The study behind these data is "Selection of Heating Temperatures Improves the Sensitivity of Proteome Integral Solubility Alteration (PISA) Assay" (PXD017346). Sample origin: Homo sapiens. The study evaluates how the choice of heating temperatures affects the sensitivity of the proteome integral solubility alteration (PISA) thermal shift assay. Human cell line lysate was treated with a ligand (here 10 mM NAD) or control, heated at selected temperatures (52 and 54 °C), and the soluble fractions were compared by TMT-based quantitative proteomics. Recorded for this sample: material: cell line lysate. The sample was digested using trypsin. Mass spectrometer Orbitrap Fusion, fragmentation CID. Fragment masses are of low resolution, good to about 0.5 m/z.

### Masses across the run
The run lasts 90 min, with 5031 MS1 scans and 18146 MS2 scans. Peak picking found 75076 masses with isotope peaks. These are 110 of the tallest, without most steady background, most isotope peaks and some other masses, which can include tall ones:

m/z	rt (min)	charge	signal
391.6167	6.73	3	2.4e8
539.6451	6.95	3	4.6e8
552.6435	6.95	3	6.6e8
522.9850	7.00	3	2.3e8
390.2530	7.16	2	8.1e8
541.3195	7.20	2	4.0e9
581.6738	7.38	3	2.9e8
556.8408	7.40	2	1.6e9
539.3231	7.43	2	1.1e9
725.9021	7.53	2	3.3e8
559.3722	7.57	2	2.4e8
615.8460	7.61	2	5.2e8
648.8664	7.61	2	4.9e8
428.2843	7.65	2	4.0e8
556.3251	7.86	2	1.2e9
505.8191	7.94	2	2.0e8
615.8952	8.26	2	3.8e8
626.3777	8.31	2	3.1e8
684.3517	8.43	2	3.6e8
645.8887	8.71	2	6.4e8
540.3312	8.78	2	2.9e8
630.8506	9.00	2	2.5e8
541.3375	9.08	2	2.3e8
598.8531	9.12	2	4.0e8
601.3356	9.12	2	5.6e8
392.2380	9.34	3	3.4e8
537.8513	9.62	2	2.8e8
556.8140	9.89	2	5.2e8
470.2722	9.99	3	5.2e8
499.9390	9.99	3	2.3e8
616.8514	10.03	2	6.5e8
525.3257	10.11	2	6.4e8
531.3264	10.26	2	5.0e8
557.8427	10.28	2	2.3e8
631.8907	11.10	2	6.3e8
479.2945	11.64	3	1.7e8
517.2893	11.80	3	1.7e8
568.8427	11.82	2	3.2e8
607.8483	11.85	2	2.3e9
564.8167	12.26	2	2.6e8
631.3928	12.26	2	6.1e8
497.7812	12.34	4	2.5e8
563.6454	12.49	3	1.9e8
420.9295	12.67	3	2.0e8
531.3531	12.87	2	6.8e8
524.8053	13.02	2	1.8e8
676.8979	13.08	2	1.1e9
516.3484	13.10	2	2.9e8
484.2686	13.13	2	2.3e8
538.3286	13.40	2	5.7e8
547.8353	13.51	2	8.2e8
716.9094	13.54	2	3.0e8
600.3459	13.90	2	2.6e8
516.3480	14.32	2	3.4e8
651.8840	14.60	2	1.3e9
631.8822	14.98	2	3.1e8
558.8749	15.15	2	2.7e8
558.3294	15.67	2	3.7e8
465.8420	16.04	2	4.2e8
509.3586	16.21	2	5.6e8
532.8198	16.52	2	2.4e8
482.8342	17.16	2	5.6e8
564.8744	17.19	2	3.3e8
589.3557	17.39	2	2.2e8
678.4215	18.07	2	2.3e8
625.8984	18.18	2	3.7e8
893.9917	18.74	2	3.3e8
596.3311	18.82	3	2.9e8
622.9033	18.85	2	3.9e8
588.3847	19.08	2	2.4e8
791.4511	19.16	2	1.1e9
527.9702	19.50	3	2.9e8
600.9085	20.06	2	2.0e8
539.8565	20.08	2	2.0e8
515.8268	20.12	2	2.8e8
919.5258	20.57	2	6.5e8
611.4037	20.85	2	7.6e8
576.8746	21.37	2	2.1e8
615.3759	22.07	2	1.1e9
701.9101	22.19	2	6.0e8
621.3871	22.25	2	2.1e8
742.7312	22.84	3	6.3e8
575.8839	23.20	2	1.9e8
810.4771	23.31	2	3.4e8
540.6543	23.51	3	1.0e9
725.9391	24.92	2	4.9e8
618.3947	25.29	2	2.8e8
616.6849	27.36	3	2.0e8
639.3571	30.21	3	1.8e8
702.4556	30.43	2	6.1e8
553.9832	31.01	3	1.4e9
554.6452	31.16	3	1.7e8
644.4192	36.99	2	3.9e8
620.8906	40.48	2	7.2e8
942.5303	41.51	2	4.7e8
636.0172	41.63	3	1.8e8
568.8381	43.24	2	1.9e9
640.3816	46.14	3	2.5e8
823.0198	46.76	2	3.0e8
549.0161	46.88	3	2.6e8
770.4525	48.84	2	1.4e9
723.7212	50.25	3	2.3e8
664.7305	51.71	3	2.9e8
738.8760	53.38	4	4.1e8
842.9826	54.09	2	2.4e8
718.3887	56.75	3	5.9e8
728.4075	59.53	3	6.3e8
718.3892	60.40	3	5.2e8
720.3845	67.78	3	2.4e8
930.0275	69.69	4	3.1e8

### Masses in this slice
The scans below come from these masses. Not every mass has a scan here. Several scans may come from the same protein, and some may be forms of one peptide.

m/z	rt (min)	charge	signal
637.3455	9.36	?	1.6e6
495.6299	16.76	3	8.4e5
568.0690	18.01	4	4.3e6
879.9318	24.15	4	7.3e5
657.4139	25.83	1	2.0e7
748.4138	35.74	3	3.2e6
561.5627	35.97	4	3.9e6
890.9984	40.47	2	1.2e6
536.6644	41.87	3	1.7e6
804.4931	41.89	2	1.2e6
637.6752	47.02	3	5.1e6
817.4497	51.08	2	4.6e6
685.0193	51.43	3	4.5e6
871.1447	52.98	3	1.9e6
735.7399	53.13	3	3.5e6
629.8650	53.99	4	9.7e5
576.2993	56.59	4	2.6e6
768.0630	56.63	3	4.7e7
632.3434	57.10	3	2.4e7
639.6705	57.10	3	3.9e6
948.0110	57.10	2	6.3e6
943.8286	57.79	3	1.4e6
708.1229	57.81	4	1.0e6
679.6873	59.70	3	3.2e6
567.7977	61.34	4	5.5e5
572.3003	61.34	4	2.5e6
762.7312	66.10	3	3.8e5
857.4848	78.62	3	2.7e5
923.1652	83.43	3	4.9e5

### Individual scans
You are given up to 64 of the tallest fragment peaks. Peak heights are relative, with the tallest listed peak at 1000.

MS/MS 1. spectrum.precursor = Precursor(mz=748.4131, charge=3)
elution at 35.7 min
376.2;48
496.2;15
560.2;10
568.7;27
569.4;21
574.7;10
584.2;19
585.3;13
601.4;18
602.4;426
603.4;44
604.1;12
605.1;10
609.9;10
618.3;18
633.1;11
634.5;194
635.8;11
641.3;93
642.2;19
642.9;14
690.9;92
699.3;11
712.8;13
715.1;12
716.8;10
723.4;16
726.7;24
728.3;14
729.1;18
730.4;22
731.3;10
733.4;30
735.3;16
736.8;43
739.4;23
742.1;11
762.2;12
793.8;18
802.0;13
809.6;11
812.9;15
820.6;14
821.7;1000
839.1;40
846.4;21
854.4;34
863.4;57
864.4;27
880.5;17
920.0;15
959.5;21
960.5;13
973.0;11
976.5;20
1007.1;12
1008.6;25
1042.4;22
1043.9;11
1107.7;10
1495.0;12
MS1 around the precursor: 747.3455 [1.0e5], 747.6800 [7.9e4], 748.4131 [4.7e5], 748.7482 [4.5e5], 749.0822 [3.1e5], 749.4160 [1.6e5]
Peptide: (+229.16)-SPQVPAAQQMLNFPEK(+229.16)
Match probability: 0.99
Next best: n/a
Protein: SWI/SNF complex subunit SMARCC1 (SMARCC1, Q92922)
Marked peaks:
376.2,y1
568.7,b9²⁺
602.4,y3
603.4,y3 M+1
634.5,b10²⁺
641.3,b4
642.2,b4 M+1
690.9,b11²⁺
821.7,b13²⁺
846.4,y5-NH3
959.5,y6-NH3
960.5,y6-NH3 M+1
1008.6,b8

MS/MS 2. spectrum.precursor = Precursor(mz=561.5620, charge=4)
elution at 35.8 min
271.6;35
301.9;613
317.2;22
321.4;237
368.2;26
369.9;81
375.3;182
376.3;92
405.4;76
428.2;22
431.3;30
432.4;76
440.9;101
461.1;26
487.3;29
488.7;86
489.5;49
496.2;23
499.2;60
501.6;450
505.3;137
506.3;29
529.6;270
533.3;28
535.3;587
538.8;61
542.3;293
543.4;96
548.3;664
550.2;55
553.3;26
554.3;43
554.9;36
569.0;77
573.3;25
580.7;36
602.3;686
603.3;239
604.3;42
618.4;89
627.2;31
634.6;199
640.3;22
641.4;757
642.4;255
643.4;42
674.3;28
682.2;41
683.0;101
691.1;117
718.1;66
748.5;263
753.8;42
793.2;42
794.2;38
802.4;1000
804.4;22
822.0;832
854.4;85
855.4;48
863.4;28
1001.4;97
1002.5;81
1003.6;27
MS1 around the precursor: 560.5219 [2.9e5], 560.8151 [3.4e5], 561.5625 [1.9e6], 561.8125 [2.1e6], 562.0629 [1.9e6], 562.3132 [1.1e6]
Same neutral mass as scan 1, in a different charge state and at about the same time. Recurring here: scan 1's b4, b9²⁺, b10²⁺, b11²⁺ and y3.
Peptide: (+229.16)-SPQVPAAQQMLNFPEK(+229.16)
Match probability: 0.99
Next best: n/a
Protein: SWI/SNF complex subunit SMARCC1 (SMARCC1, Q92922)
Marked peaks:
301.9,y3²⁺
317.2,b1
321.4,b4²⁺
375.3,y4²⁺
440.9,b7²⁺
487.3,y2-H2O
488.7,y6²⁺
505.3,y2
506.3,y2 M+1
542.3,b3
543.4,b3 M+1
554.3,y7²⁺
569.0,b9²⁺
602.3,y3
603.3,y3 M+1
618.4,y8²⁺
634.6,b10²⁺
641.4,b4
642.4,b4 M+1
691.1,b11²⁺
718.1,y10²⁺

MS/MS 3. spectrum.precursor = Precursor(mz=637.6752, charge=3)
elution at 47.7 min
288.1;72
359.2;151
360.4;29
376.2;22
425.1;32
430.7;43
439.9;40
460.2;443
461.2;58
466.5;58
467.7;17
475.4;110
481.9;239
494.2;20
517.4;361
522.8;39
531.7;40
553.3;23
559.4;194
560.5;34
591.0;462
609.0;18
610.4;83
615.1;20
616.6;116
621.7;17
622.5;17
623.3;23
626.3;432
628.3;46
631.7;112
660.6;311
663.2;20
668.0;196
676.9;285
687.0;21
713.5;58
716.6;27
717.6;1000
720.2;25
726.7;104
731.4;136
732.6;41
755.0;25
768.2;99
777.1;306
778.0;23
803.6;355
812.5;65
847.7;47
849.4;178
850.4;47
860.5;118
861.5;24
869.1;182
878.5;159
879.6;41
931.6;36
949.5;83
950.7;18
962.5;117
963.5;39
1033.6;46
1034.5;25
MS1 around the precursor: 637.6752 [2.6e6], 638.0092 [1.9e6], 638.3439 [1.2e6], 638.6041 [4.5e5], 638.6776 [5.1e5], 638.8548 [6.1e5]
Peptide: (+229.16)-YTPEEIAM(+15.99)ATVTALR
Match probability: 0.99
Next best: n/a
Protein: Fructose-bisphosphate aldolase C (ALDOC, P09972)
Marked peaks:
288.1,y2
359.2,y3
360.4,y3 M+1
439.9,y8²⁺
460.2,y4
461.2,y4 M+1
475.4,y9²⁺
481.9,b6²⁺
494.2,b2
517.4,b7²⁺
531.7,y10²⁺
559.4,y5
560.5,y5 M+1
591.0,b8²⁺
626.3,b9²⁺
631.7,precursor-H2O³⁺
660.6,y6 or y12²⁺
668.0,b10-H2O²⁺
676.9,b10²⁺
713.5,y7-H2O
717.6,b11-H2O²⁺
726.7,b11²⁺
731.4,y7
768.2,b12-H2O²⁺
777.1,b12²⁺
803.6,b13-H2O²⁺
812.5,b13²⁺
849.4,b5
850.4,b5 M+1
869.1,b14²⁺
878.5,y8
879.6,y8 M+1
949.5,y9
950.7,y9 M+1
962.5,b6
963.5,b6 M+1
1033.6,b7
1034.5,b7 M+1

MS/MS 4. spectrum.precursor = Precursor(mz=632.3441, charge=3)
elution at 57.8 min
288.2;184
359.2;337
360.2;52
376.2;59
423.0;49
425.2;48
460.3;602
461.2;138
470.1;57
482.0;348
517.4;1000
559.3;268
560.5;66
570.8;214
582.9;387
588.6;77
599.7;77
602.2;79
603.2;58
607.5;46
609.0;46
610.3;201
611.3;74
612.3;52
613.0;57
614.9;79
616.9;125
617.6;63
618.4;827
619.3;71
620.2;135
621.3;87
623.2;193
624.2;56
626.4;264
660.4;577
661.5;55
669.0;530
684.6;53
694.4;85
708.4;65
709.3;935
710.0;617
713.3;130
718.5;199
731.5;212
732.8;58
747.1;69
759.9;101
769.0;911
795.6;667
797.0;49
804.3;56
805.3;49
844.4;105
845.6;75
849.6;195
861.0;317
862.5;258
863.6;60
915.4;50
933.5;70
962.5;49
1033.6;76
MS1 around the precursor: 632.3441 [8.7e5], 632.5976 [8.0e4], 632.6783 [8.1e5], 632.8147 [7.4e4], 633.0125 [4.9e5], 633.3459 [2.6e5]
Against scan 3, this peptide measures about 15.99 Da lighter. Recurring here: that scan's b6, b7, b7²⁺, y2, y3, y4, y5 and y7. Moved by the same mass, divided by the ion's charge: that scan's b8²⁺ to 582.9, b9²⁺ to 618.4, b10²⁺ to 669.0, b11²⁺ to 718.5, b12²⁺ to 769.0.
Peptide: (+229.16)-YTPEEIAMATVTALR
Match probability: 0.99
Next best: n/a
Protein: Fructose-bisphosphate aldolase C (ALDOC, P09972)
Marked peaks:
288.2,y2
359.2,y3
360.2,y3 M+1
460.3,y4
461.2,y4 M+1
517.4,b7²⁺
559.3,y5
582.9,b8²⁺
618.4,b9²⁺
626.4,precursor-H2O³⁺
660.4,y6
661.5,y6 M+1
669.0,b10²⁺
709.3,b11-H2O²⁺
718.5,b11²⁺
731.5,y7
759.9,b12-H2O²⁺
769.0,b12²⁺
795.6,b13-H2O²⁺
861.0,b14²⁺
862.5,y8
863.6,y8 M+1
933.5,y9
962.5,b6
1033.6,b7

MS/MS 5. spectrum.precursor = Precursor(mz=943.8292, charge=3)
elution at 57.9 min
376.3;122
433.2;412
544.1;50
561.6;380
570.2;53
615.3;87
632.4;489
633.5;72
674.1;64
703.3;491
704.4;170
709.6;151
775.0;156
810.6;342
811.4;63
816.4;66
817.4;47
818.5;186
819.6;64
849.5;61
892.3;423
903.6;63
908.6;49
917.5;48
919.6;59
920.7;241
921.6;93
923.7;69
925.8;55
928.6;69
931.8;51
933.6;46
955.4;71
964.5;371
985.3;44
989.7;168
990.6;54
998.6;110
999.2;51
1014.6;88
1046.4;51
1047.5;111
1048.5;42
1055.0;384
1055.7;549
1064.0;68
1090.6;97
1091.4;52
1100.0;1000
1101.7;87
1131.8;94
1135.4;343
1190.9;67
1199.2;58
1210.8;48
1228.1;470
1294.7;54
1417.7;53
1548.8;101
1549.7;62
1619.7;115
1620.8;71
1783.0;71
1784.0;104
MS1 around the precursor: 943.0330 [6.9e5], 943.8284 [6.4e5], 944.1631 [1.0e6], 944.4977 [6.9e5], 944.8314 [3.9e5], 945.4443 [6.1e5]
Peptide: (+229.16)-AAFLADPVSNMAMAYGSSLAAQGK(+229.16)
Match probability: 0.99
Next best: n/a
Protein: Protein YIF1B (YIF1B, Q5BJH7)
Marked peaks:
376.3,y1
433.2,y2
561.6,y3
615.3,y4-NH3 or b4-NH3
632.4,y4 or b4
703.3,y5 or b5
709.6,b12²⁺
775.0,b13²⁺
810.6,b14²⁺
816.4,y6
818.5,b6
819.6,b6 M+1
892.3,b15²⁺
903.6,y7
908.6,y16²⁺
920.7,b16²⁺
998.6,b18-H2O²⁺
1014.6,b8
1047.5,y9
1048.5,y9 M+1
1055.0,b19-H2O²⁺ or y19-H2O²⁺
1090.6,b20-H2O²⁺ or y20-H2O²⁺
1101.7,b9
1135.4,b21²⁺
1199.2,b22²⁺
1210.8,y10
1228.1,b23²⁺
1417.7,b12
1548.8,b13
1549.7,b13 M+1
1619.7,b14
1620.8,b14 M+1
1783.0,b15

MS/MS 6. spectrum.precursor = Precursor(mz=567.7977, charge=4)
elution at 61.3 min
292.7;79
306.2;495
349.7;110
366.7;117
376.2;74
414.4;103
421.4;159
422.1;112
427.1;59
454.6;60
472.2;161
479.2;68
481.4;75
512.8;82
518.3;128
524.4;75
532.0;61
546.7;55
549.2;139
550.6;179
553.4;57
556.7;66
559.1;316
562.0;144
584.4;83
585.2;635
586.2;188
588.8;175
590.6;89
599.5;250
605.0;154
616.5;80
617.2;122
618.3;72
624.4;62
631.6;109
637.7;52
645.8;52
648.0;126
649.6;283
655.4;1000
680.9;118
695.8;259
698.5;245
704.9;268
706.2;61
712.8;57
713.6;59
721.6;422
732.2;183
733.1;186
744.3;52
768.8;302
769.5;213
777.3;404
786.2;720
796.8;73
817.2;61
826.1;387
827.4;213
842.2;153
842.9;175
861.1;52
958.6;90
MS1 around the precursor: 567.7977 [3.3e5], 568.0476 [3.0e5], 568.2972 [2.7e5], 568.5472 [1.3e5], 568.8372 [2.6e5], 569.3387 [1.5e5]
Peptide: (+229.16)-EILLEMIHSIQNS(-18.01)QDMR
Match probability: 0.85
Next best: n/a
Protein: BAG family molecular chaperone regulator 2 (BAG2, O95816)
Marked peaks:
306.2,y2
366.7,y6²⁺
472.2,b2
549.2,y4
562.0,y14³⁺
585.2,b3
586.2,b3 M+1
599.5,y10²⁺
605.0,b8²⁺
695.8,b10-H2O²⁺
698.5,b4
704.9,b10²⁺
721.6,y12²⁺
732.2,y6
768.8,b11²⁺
786.2,y13²⁺
826.1,b12²⁺
827.4,b5
842.2,y14²⁺ or y7-H2O
958.6,b6

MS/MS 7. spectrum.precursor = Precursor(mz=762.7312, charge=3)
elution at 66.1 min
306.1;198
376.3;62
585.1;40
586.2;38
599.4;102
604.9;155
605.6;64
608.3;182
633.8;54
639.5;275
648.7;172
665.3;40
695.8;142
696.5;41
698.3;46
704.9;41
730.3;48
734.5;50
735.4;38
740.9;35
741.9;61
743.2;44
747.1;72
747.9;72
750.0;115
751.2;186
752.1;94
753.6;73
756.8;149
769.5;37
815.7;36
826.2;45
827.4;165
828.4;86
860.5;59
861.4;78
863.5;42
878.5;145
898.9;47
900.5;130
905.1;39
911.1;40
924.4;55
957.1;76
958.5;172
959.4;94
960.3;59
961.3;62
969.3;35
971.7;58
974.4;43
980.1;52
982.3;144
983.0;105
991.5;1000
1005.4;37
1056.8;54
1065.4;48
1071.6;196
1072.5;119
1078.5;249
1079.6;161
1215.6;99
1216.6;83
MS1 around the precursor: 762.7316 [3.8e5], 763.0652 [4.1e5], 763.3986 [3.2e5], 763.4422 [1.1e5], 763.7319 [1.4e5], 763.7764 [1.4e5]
Relative to scan 6, the neutral mass is about 18.01 Da heavier. Recurring here: scan 6's b5, b6, b8²⁺, b10²⁺, b12²⁺ and y2. Shifted by that mass, divided by the ion's charge: that scan's y10²⁺ to 608.3, y12²⁺ to 730.3.
Peptide: (+229.16)-EILLEMIHSIQNSQDMR
Match probability: 0.99
Next best: n/a
Protein: BAG family molecular chaperone regulator 2 (BAG2, O95816)
Marked peaks:
306.1,y2
599.4,y10-H2O²⁺
604.9,b8²⁺
608.3,y10²⁺
639.5,b9-H2O²⁺
648.7,b9²⁺
695.8,b10-H2O²⁺
704.9,b10²⁺
730.3,y12²⁺
756.8,precursor-H2O³⁺
826.2,b12²⁺
827.4,b5
828.4,b5 M+1
861.4,y7-NH3
878.5,y7
958.5,b6
959.4,b6 M+1
974.4,y8-NH3
991.5,y8 or b15²⁺
1071.6,b7
1072.5,b7 M+1
1078.5,y9
1079.6,y9 M+1
1215.6,y10
1216.6,y10 M+1

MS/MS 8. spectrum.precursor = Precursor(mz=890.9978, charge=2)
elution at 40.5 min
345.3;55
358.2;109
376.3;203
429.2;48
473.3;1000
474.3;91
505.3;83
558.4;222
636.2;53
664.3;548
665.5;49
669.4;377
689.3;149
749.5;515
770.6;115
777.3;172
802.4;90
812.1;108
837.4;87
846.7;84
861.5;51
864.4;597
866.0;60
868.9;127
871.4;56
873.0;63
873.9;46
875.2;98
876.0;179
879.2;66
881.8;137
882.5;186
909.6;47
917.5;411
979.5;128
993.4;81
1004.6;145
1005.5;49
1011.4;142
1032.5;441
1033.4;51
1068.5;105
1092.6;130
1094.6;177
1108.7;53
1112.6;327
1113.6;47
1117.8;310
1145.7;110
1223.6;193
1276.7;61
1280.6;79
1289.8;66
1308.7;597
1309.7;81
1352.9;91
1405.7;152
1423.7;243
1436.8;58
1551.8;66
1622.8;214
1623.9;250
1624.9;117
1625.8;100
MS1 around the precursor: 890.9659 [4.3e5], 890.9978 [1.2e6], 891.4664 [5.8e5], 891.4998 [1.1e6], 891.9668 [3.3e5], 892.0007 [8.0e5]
Peptide: (+229.16)-DFGDLSFTPVPK(+229.16)
Match probability: 0.99
Next best: n/a
Protein: Arginase-2, mitochondrial (ARG2, P78540)
Marked peaks:
345.3,b1
358.2,y1-H2O
376.3,y1
473.3,y2
664.3,b4
669.4,y4
749.5,a5
770.6,y5
777.3,b5
864.4,b6
881.8,precursor-H2O²⁺
917.5,y6
993.4,b7-H2O
1004.6,y7
1005.5,y7 M+1
1011.4,b7
1094.6,b8-H2O
1112.6,b8
1113.6,b8 M+1
1117.8,y8
1280.6,a10
1289.8,y10
1308.7,b10
1309.7,b10 M+1
1405.7,b11
1436.8,y11

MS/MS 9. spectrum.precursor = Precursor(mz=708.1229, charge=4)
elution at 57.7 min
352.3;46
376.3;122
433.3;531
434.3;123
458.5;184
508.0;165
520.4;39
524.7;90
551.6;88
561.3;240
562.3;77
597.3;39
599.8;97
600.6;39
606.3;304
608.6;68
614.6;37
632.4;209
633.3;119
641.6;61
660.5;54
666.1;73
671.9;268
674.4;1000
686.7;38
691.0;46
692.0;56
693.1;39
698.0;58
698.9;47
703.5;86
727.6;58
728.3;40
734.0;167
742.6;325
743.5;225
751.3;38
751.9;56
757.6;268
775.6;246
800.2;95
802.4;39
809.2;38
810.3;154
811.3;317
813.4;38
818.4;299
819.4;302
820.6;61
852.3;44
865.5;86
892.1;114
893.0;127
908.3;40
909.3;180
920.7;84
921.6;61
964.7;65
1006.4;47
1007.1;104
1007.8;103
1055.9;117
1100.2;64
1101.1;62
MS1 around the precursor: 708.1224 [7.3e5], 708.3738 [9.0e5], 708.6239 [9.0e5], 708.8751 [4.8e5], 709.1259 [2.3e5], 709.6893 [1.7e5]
Same neutral mass as scan 5, at another charge and at about the same time. Recurring here: that scan's b6, b14²⁺, b15²⁺, b16²⁺, y1, y2 and y3.
Peptide: (+229.16)-AAFLADPVSNMAMAYGSSLAAQGK(+229.16)
Match probability: 0.99
Next best: n/a
Protein: Protein YIF1B (YIF1B, Q5BJH7)
Marked peaks:
376.3,y1
433.3,y2
434.3,y2 M+1
561.3,y3
562.3,y3 M+1
606.3,y10²⁺
632.4,y4 or b4
703.5,y5 or b5
742.6,y13²⁺
810.3,b14²⁺
818.4,b6
892.1,b15²⁺
920.7,b16²⁺
1006.4,y18²⁺
1007.8,b18²⁺

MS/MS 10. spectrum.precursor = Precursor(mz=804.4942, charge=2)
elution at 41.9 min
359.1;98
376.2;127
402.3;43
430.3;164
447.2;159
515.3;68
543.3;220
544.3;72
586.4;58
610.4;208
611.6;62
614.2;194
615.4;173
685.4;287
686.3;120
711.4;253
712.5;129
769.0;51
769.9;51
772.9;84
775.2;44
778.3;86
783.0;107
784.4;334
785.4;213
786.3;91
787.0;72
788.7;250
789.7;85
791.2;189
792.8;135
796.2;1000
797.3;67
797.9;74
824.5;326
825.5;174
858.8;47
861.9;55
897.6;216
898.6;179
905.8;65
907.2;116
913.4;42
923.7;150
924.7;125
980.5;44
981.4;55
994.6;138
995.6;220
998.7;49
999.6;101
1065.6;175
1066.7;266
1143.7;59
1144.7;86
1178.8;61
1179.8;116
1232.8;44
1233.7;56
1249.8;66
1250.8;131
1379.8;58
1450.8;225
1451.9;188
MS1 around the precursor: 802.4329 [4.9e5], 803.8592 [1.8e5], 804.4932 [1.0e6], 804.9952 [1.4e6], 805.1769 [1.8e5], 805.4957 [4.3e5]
Peptide: (+229.16)-EALAAVLTYAK(+229.16)
Match probability: 0.99
Next best: n/a
Protein: Protein transport protein Sec31A (SEC31A, O94979)
Marked peaks:
359.1,b1
376.2,y1
402.3,a2
430.3,b2 or y2-NH3
447.2,y2
515.3,a3
543.3,b3
544.3,b3 M+1
586.4,a4
610.4,y3
614.2,b4
685.4,b5
686.3,b5 M+1
711.4,y4
712.5,y4 M+1
784.4,b6
785.4,b6 M+1
824.5,y5
825.5,y5 M+1
897.6,b7
923.7,y6
980.5,b8-H2O
994.6,y7
998.7,b8
1065.6,y8
1143.7,b9-H2O
1178.8,y9
1249.8,y10

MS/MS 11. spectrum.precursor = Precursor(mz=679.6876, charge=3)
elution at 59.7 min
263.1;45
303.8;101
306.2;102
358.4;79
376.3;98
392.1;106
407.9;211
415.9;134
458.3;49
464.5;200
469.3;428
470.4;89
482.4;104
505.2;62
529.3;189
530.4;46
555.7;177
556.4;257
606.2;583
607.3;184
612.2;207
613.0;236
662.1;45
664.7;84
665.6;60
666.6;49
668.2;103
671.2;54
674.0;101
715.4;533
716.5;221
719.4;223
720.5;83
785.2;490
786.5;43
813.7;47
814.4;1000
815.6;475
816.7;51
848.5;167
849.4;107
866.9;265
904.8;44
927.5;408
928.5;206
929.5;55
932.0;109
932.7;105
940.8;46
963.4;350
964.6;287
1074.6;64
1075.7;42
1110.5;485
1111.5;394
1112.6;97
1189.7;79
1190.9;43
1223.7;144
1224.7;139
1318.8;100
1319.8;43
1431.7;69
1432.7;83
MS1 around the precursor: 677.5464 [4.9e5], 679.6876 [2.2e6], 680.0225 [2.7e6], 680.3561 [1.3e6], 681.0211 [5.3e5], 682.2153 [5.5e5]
Peptide: (+229.16)-EVAWVIFDEIHYMR
Match probability: 0.99
Next best: n/a
Protein: Exosome RNA helicase MTR4 (MTREX, P42285)
Marked peaks:
303.8,y4²⁺
306.2,y2
358.4,b4²⁺
407.9,b5²⁺
458.3,b2
464.5,b6²⁺
469.3,y3
470.4,y3 M+1
482.4,y7²⁺
529.3,b3
530.4,b3 M+1
555.7,y8²⁺
606.2,y4
607.3,y4 M+1
612.2,y9²⁺
662.1,y10²⁺
674.0,precursor-H2O³⁺
715.4,b4
719.4,y5
720.5,y5 M+1
785.2,b11²⁺
786.5,a5
814.4,b5
815.6,b5 M+1
848.5,y6
849.4,y6 M+1
866.9,b12²⁺
927.5,b6
928.5,b6 M+1
932.0,b13²⁺
963.4,y7
1074.6,b7
1075.7,b7 M+1
1110.5,y8
1111.5,y8 M+1
1189.7,b8
1190.9,b8 M+1
1223.7,y9
1224.7,y9 M+1
1318.8,b9
1319.8,b9 M+1
1431.7,b10

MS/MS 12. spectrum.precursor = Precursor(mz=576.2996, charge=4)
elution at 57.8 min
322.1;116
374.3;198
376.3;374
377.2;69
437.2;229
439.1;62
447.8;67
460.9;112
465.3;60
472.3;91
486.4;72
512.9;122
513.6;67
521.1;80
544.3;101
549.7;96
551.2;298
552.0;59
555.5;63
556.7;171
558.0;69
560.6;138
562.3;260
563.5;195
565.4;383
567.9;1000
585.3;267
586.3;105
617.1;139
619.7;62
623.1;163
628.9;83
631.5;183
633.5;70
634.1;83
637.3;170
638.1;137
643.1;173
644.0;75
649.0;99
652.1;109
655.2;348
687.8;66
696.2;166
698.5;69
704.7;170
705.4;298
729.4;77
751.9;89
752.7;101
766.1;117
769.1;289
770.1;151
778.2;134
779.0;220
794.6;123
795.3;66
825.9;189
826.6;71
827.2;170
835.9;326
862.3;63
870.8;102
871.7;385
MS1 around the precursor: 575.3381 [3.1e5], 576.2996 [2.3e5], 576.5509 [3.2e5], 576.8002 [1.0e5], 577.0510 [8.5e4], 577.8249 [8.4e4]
Compared with scan 6, this peptide measures about 34.01 Da heavier. Recurring here: that scan's b2, b3, b4, b11²⁺ and b12²⁺. Shifted by that mass: that scan's y6 to 766.1.
Peptide: (+229.16)-EILLEMIHSIQNSQDM(+15.99)R
Match probability: 0.99
Next best: n/a
Protein: BAG family molecular chaperone regulator 2 (BAG2, O95816)
Marked peaks:
322.1,y2
437.2,y3
447.8,y7²⁺
472.3,b2
565.4,y4
585.3,b3
586.3,b3 M+1
652.1,y5
698.5,b4
766.1,y6
769.1,b11²⁺
825.9,b12²⁺

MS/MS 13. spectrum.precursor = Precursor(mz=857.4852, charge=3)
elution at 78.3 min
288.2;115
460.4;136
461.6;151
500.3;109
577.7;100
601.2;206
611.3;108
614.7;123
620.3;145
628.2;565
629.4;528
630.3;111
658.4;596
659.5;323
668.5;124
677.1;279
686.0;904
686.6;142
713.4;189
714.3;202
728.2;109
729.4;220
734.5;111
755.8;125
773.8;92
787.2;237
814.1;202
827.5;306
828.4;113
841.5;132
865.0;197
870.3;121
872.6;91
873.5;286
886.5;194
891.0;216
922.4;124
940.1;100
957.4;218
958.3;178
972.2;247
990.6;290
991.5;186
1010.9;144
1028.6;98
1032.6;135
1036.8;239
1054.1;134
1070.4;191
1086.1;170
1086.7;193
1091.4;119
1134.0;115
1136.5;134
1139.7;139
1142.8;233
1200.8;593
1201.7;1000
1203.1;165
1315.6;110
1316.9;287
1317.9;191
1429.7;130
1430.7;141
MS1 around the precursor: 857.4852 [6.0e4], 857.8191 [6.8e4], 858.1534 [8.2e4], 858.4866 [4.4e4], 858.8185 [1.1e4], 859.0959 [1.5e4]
Peptide: SNVK(+229.16)PNSGELDPLYVVEVLLR
Match probability: 0.99
Next best: n/a
Protein: Exosome RNA helicase MTR4 (MTREX, P42285)
Marked peaks:
288.2,y2
500.3,y4
601.2,y10²⁺
628.2,b10²⁺
629.4,y5
630.3,y5 M+1
658.4,b4 or y11²⁺
677.1,b11-H2O²⁺
686.0,b11²⁺
734.5,b12²⁺
827.5,y7
828.4,y7 M+1
841.5,a6
872.6,b14²⁺
990.6,y8
991.5,y8 M+1
1086.1,b18²⁺
1086.7,y9-NH3
1200.8,y10

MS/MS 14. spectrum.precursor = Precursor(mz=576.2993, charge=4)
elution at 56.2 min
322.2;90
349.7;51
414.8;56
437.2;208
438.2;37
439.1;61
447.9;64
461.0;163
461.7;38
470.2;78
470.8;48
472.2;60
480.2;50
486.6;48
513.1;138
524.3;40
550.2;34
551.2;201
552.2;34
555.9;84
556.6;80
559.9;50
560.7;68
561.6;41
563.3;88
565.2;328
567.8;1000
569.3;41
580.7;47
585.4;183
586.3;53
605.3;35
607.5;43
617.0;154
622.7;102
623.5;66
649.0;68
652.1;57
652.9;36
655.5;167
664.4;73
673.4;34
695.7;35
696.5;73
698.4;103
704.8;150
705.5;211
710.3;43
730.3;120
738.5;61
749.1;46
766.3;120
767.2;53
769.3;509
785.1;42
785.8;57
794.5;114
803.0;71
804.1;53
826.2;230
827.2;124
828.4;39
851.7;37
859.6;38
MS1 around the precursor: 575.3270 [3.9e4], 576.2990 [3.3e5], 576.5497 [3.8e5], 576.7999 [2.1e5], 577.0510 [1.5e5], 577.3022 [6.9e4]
Same precursor as scan 12, but 2 min earlier. Shared peaks include that scan's b3, b4, b11²⁺, b12²⁺, y2, y3, y4 and y6.
Peptide: (+229.16)-EILLEMIHSIQNSQDM(+15.99)R
Match probability: 0.99
Next best: n/a
Protein: BAG family molecular chaperone regulator 2 (BAG2, O95816)
Marked peaks:
322.2,y2
437.2,y3
438.2,y3 M+1
472.2,b2
565.2,y4
585.4,b3
586.3,b3 M+1
698.4,b4
704.8,b10²⁺
766.3,y6
767.2,y6 M+1
769.3,b11²⁺
826.2,b12²⁺

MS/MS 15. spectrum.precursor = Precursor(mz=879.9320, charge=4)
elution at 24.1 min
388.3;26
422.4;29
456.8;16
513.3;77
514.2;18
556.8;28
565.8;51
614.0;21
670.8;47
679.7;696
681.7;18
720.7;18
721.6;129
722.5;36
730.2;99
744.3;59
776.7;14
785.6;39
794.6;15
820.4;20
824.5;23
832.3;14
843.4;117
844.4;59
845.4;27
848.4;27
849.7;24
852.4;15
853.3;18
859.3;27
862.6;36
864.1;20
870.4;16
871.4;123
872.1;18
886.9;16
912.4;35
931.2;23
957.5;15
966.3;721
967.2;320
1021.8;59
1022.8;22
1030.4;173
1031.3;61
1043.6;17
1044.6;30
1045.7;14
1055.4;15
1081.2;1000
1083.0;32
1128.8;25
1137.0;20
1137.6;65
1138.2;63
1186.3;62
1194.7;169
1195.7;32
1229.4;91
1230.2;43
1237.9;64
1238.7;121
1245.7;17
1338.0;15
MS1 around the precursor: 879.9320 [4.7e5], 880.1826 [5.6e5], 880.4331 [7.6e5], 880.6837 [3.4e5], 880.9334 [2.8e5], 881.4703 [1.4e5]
Peptide: (+229.16)-GTPSDGVSLSNLTQPSLTATDQQQQEEHYR
Match probability: 0.90
Next best: n/a
Protein: Regulation of nuclear pre-mRNA domain-containing protein 2 (RPRD2, Q5VT52)
Marked peaks:
388.3,b2
679.7,b12²⁺
730.2,b13²⁺
744.3,b6
843.4,b7
912.4,b8-H2O
966.3,y16²⁺
1030.4,y17²⁺
1229.4,y21-NH3²⁺
1237.9,y21²⁺

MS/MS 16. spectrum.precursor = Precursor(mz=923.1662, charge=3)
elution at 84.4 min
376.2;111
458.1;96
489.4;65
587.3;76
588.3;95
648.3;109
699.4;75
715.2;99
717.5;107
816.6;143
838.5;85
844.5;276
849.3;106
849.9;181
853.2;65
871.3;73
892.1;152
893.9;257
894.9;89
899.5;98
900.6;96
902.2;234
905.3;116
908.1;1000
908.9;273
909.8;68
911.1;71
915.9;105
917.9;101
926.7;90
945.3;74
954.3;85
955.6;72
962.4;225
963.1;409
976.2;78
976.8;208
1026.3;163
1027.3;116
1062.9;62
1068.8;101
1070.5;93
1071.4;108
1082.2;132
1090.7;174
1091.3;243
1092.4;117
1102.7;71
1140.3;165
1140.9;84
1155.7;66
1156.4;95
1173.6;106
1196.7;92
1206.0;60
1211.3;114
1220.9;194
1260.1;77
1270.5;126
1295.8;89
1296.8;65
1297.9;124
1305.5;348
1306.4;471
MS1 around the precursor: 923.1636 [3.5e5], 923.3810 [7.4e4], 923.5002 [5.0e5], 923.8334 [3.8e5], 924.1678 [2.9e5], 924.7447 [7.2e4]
Peptide: no peptide assigned

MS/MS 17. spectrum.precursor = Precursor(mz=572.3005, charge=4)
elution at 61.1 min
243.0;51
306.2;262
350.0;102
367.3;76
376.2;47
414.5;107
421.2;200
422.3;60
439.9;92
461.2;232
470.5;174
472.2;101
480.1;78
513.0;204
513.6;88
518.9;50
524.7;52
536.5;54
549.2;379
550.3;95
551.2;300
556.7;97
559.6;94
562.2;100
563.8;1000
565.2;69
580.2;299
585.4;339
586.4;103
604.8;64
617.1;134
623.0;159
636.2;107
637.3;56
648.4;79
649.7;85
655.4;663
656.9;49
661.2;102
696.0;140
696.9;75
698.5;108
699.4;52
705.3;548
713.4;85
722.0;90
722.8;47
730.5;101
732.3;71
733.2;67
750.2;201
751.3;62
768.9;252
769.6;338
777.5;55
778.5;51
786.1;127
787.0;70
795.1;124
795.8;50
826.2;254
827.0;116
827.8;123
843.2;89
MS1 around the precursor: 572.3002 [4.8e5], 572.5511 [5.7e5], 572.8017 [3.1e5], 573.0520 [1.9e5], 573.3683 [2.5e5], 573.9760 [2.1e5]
Same neutral mass as scan 7, at another charge, but 5 min earlier. Shared peaks include scan 7's b8²⁺, b9²⁺, b10²⁺, b12²⁺, y2 and y12²⁺.
Peptide: (+229.16)-EILLEMIHSIQNSQDMR
Match probability: 0.99
Next best: n/a
Protein: BAG family molecular chaperone regulator 2 (BAG2, O95816)
Marked peaks:
306.2,y2
421.2,y3
422.3,y3 M+1
439.9,y7²⁺
472.2,b2
549.2,y4
550.3,y4 M+1
585.4,b3
586.4,b3 M+1
604.8,b8²⁺
636.2,y5
637.3,y5 M+1
648.4,b9²⁺
696.0,b10-H2O²⁺
698.5,b4
699.4,b4 M+1
705.3,b10²⁺
730.5,y12²⁺
732.3,y6-H2O
750.2,y6
751.3,y6 M+1
768.9,b11²⁺
795.1,y13²⁺
826.2,b12²⁺

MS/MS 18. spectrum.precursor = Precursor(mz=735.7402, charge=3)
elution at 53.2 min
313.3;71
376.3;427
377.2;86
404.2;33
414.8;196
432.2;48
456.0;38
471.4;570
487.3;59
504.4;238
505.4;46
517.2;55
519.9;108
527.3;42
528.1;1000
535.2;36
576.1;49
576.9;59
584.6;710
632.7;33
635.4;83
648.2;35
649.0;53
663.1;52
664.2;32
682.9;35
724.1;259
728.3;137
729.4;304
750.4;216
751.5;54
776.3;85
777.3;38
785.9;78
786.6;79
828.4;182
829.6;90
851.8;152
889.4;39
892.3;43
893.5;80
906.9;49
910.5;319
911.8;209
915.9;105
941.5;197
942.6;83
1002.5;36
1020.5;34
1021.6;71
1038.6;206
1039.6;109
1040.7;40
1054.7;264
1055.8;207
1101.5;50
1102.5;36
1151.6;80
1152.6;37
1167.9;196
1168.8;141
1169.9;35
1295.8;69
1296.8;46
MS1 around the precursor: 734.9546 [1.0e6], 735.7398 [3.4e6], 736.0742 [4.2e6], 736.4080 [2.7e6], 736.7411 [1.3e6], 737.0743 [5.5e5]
Peptide: (+229.16)-SDPSIVLLLQC(+57.02)DMQK(+229.16)
Match probability: 0.99
Next best: n/a
Protein: Hippocalcin-like protein 4 (HPCAL4, Q9UM19)
Marked peaks:
376.3,y1
377.2,y1 M+1
404.2,a2
414.8,b6²⁺
432.2,b2
471.4,b7²⁺
487.3,y2-NH3
504.4,y2
505.4,y2 M+1
519.9,y6²⁺
528.1,b8²⁺
584.6,b9²⁺
635.4,y3
728.3,b11²⁺
729.4,b5
750.4,y4
751.5,y4 M+1
785.9,b12²⁺
828.4,b6
829.6,b6 M+1
851.8,b13²⁺
892.3,y5-H2O
893.5,y5-NH3
910.5,y5
915.9,b14²⁺
941.5,b7
942.6,b7 M+1
1020.5,y6-H2O
1021.6,y6-NH3
1038.6,y6
1039.6,y6 M+1
1054.7,b8
1055.8,b8 M+1
1151.6,y7
1152.6,y7 M+1
1167.9,b9
1168.8,b9 M+1
1295.8,b10
1296.8,b10 M+1

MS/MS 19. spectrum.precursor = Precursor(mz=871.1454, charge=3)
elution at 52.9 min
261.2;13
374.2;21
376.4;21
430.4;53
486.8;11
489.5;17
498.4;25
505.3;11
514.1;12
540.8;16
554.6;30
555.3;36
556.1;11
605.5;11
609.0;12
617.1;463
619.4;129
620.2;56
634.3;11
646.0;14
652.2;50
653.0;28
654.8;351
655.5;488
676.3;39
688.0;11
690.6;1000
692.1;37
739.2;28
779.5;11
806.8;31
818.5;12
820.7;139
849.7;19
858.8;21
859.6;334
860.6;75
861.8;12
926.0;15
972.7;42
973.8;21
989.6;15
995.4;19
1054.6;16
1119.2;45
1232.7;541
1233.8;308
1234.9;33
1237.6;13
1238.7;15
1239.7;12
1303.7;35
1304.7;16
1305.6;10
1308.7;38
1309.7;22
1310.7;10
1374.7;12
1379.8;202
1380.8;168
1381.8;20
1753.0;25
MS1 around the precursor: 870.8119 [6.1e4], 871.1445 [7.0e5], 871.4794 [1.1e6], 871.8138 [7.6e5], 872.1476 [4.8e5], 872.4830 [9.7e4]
Peptide: (+229.16)-WHLLSELEAAPYLPQEEK(+229.16)
Match probability: 0.99
Next best: n/a
Protein: General transcription factor 3C polypeptide 2 (GTF3C2, Q8WUA4)
Marked peaks:
376.4,y1
430.4,y5²⁺
498.4,b6²⁺
617.1,y8²⁺
619.4,b8²⁺
654.8,b9²⁺
690.6,b10²⁺
739.2,b11²⁺
779.5,b4
820.7,b12²⁺
859.6,y5
860.6,y5 M+1
972.7,y6
1232.7,y8
1233.8,y8 M+1
1303.7,y9
1304.7,y9 M+1
1308.7,b9
1309.7,b9 M+1
1379.8,b10
1380.8,b10 M+1
1753.0,b13

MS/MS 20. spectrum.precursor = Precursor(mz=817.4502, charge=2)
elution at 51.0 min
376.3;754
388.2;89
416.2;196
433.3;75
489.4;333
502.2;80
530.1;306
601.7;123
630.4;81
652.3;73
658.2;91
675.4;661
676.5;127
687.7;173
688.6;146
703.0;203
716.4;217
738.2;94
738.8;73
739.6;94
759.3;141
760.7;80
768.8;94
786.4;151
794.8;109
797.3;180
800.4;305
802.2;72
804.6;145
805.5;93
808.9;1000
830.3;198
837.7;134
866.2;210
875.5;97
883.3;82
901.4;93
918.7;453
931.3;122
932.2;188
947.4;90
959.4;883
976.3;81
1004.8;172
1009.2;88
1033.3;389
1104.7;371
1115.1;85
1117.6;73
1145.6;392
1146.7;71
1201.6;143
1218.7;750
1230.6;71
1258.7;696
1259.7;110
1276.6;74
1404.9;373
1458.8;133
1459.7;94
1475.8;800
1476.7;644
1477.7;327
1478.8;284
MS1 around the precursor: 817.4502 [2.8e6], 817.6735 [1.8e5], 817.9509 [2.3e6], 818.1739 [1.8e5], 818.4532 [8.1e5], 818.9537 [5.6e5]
Peptide: (+229.16)-WNWNEWLK(+229.16)
Match probability: 0.99
Next best: n/a
Protein: Phosphatidylinositol 3-kinase catalytic subunit type 3 (PIK3C3, Q8NEB9)
Marked peaks:
376.3,y1
388.2,a1
416.2,b1
489.4,y2
502.2,a2
530.1,b2
675.4,y3
676.5,y3 M+1
716.4,b3
804.6,y4
805.5,y4 M+1
808.9,precursor-H2O²⁺
830.3,b4
901.4,y5-NH3
918.7,y5
959.4,b5
1104.7,y6
1117.6,a6
1145.6,b6
1146.7,b6 M+1
1201.6,y7-NH3
1218.7,y7
1230.6,a7
1258.7,b7
1259.7,b7 M+1

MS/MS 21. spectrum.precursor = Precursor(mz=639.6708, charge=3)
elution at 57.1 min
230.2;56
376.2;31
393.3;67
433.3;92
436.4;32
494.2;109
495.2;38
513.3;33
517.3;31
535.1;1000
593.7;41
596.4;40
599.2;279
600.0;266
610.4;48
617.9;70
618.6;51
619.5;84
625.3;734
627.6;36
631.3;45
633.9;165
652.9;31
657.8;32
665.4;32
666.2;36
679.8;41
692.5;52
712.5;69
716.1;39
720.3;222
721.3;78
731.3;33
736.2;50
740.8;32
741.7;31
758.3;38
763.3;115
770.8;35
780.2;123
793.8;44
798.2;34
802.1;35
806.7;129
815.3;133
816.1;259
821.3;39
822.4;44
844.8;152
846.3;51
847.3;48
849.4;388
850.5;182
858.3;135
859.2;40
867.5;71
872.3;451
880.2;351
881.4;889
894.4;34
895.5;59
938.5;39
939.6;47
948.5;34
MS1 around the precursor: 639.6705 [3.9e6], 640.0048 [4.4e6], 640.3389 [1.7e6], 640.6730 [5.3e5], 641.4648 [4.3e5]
Peptide: not identified

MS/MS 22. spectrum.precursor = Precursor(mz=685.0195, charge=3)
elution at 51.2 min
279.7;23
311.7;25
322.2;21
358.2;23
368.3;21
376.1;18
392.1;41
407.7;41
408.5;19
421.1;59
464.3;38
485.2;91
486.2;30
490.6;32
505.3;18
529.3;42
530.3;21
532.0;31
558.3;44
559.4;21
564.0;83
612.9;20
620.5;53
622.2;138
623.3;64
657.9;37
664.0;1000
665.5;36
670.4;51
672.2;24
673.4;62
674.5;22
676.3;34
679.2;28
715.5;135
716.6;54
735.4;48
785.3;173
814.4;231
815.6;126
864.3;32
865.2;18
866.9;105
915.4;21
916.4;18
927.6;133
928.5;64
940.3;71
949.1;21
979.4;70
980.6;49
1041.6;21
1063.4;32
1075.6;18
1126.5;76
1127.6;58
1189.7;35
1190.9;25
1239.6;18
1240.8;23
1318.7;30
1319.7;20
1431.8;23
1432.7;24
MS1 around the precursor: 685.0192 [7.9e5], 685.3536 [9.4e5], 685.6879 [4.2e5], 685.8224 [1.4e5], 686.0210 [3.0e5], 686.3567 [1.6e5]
Against scan 11, the neutral mass is about 16.00 Da heavier. The peaks in common include that scan's b4, b5, b6, b8, b9, b10, b11²⁺ and b12²⁺. Moved by the same mass, divided by the ion's charge: scan 11's y2 to 322.2, y3 to 485.2, y4 to 622.2, y4²⁺ to 311.7, y5 to 735.4.
Peptide: (+229.16)-EVAWVIFDEIHYM(+15.99)R
Match probability: 0.99
Next best: n/a
Protein: Exosome RNA helicase MTR4 (MTREX, P42285)
Marked peaks:
311.7,y4²⁺
322.2,y2
368.3,y5²⁺
485.2,y3
486.2,y3 M+1
529.3,b3
564.0,y8²⁺
620.5,y9²⁺
622.2,y4
623.3,y4 M+1
715.5,b4
735.4,y5
785.3,b11²⁺
814.4,b5
815.6,b5 M+1
864.3,y6
865.2,y6 M+1
866.9,b12²⁺
927.6,b6
928.5,b6 M+1
979.4,y7
1126.5,y8
1127.6,y8 M+1
1189.7,b8
1239.6,y9
1318.7,b9
1319.7,b9 M+1
1431.8,b10
1432.7,b10 M+1

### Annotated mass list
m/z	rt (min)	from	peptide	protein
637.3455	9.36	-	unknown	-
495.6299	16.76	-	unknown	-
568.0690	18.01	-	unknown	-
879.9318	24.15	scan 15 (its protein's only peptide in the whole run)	(+229.16)-GTPSDGVSLSNLTQPSLTATDQQQQEEHYR	RPRD2 (rests on one peptide)
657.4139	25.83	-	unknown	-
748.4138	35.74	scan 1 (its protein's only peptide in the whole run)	(+229.16)-SPQVPAAQQMLNFPEK(+229.16)	SMARCC1 (rests on one peptide)
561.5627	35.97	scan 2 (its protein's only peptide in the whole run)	(+229.16)-SPQVPAAQQMLNFPEK(+229.16)	SMARCC1 (rests on one peptide)
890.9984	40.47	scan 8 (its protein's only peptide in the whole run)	(+229.16)-DFGDLSFTPVPK(+229.16)	ARG2 (rests on one peptide)
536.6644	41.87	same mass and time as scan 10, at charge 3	(+229.16)-EALAAVLTYAK(+229.16)	SEC31A
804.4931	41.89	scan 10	(+229.16)-EALAAVLTYAK(+229.16)	SEC31A
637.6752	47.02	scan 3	(+229.16)-YTPEEIAM(+15.99)ATVTALR	ALDOC
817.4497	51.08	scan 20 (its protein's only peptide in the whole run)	(+229.16)-WNWNEWLK(+229.16)	PIK3C3 (rests on one peptide)
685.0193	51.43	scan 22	(+229.16)-EVAWVIFDEIHYM(+15.99)R	MTREX
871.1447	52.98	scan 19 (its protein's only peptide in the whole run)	(+229.16)-WHLLSELEAAPYLPQEEK(+229.16)	GTF3C2 (rests on one peptide)
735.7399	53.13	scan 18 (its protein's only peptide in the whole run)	(+229.16)-SDPSIVLLLQC(+57.02)DMQK(+229.16)	HPCAL4 (rests on one peptide)
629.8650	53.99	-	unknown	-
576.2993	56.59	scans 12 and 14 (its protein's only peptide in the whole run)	(+229.16)-EILLEMIHSIQNSQDM(+15.99)R	BAG2 (rests on one peptide)
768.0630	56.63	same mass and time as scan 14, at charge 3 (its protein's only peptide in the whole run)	(+229.16)-EILLEMIHSIQNSQDM(+15.99)R	BAG2 (rests on one peptide)
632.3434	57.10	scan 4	(+229.16)-YTPEEIAMATVTALR	ALDOC
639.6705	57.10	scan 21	unknown	-
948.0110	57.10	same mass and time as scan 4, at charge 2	(+229.16)-YTPEEIAMATVTALR	ALDOC
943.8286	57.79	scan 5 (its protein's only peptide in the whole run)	(+229.16)-AAFLADPVSNMAMAYGSSLAAQGK(+229.16)	YIF1B (rests on one peptide)
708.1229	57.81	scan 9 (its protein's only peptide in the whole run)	(+229.16)-AAFLADPVSNMAMAYGSSLAAQGK(+229.16)	YIF1B (rests on one peptide)
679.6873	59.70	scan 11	(+229.16)-EVAWVIFDEIHYMR	MTREX
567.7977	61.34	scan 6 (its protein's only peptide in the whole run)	(+229.16)-EILLEMIHSIQNS(-18.01)QDMR	BAG2 (rests on one peptide)
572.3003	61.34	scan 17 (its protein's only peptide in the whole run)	(+229.16)-EILLEMIHSIQNSQDMR	BAG2 (rests on one peptide)
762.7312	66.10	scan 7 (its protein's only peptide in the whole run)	(+229.16)-EILLEMIHSIQNSQDMR	BAG2 (rests on one peptide)
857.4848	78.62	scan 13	SNVK(+229.16)PNSGELDPLYVVEVLLR	MTREX
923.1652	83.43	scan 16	unknown	-

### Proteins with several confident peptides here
- Scans 11, 13 and 22: 2 peptides of Exosome RNA helicase MTR4 (MTREX, P42285). These scans cover residues 245-258 and 681-701 of its 1042 residues.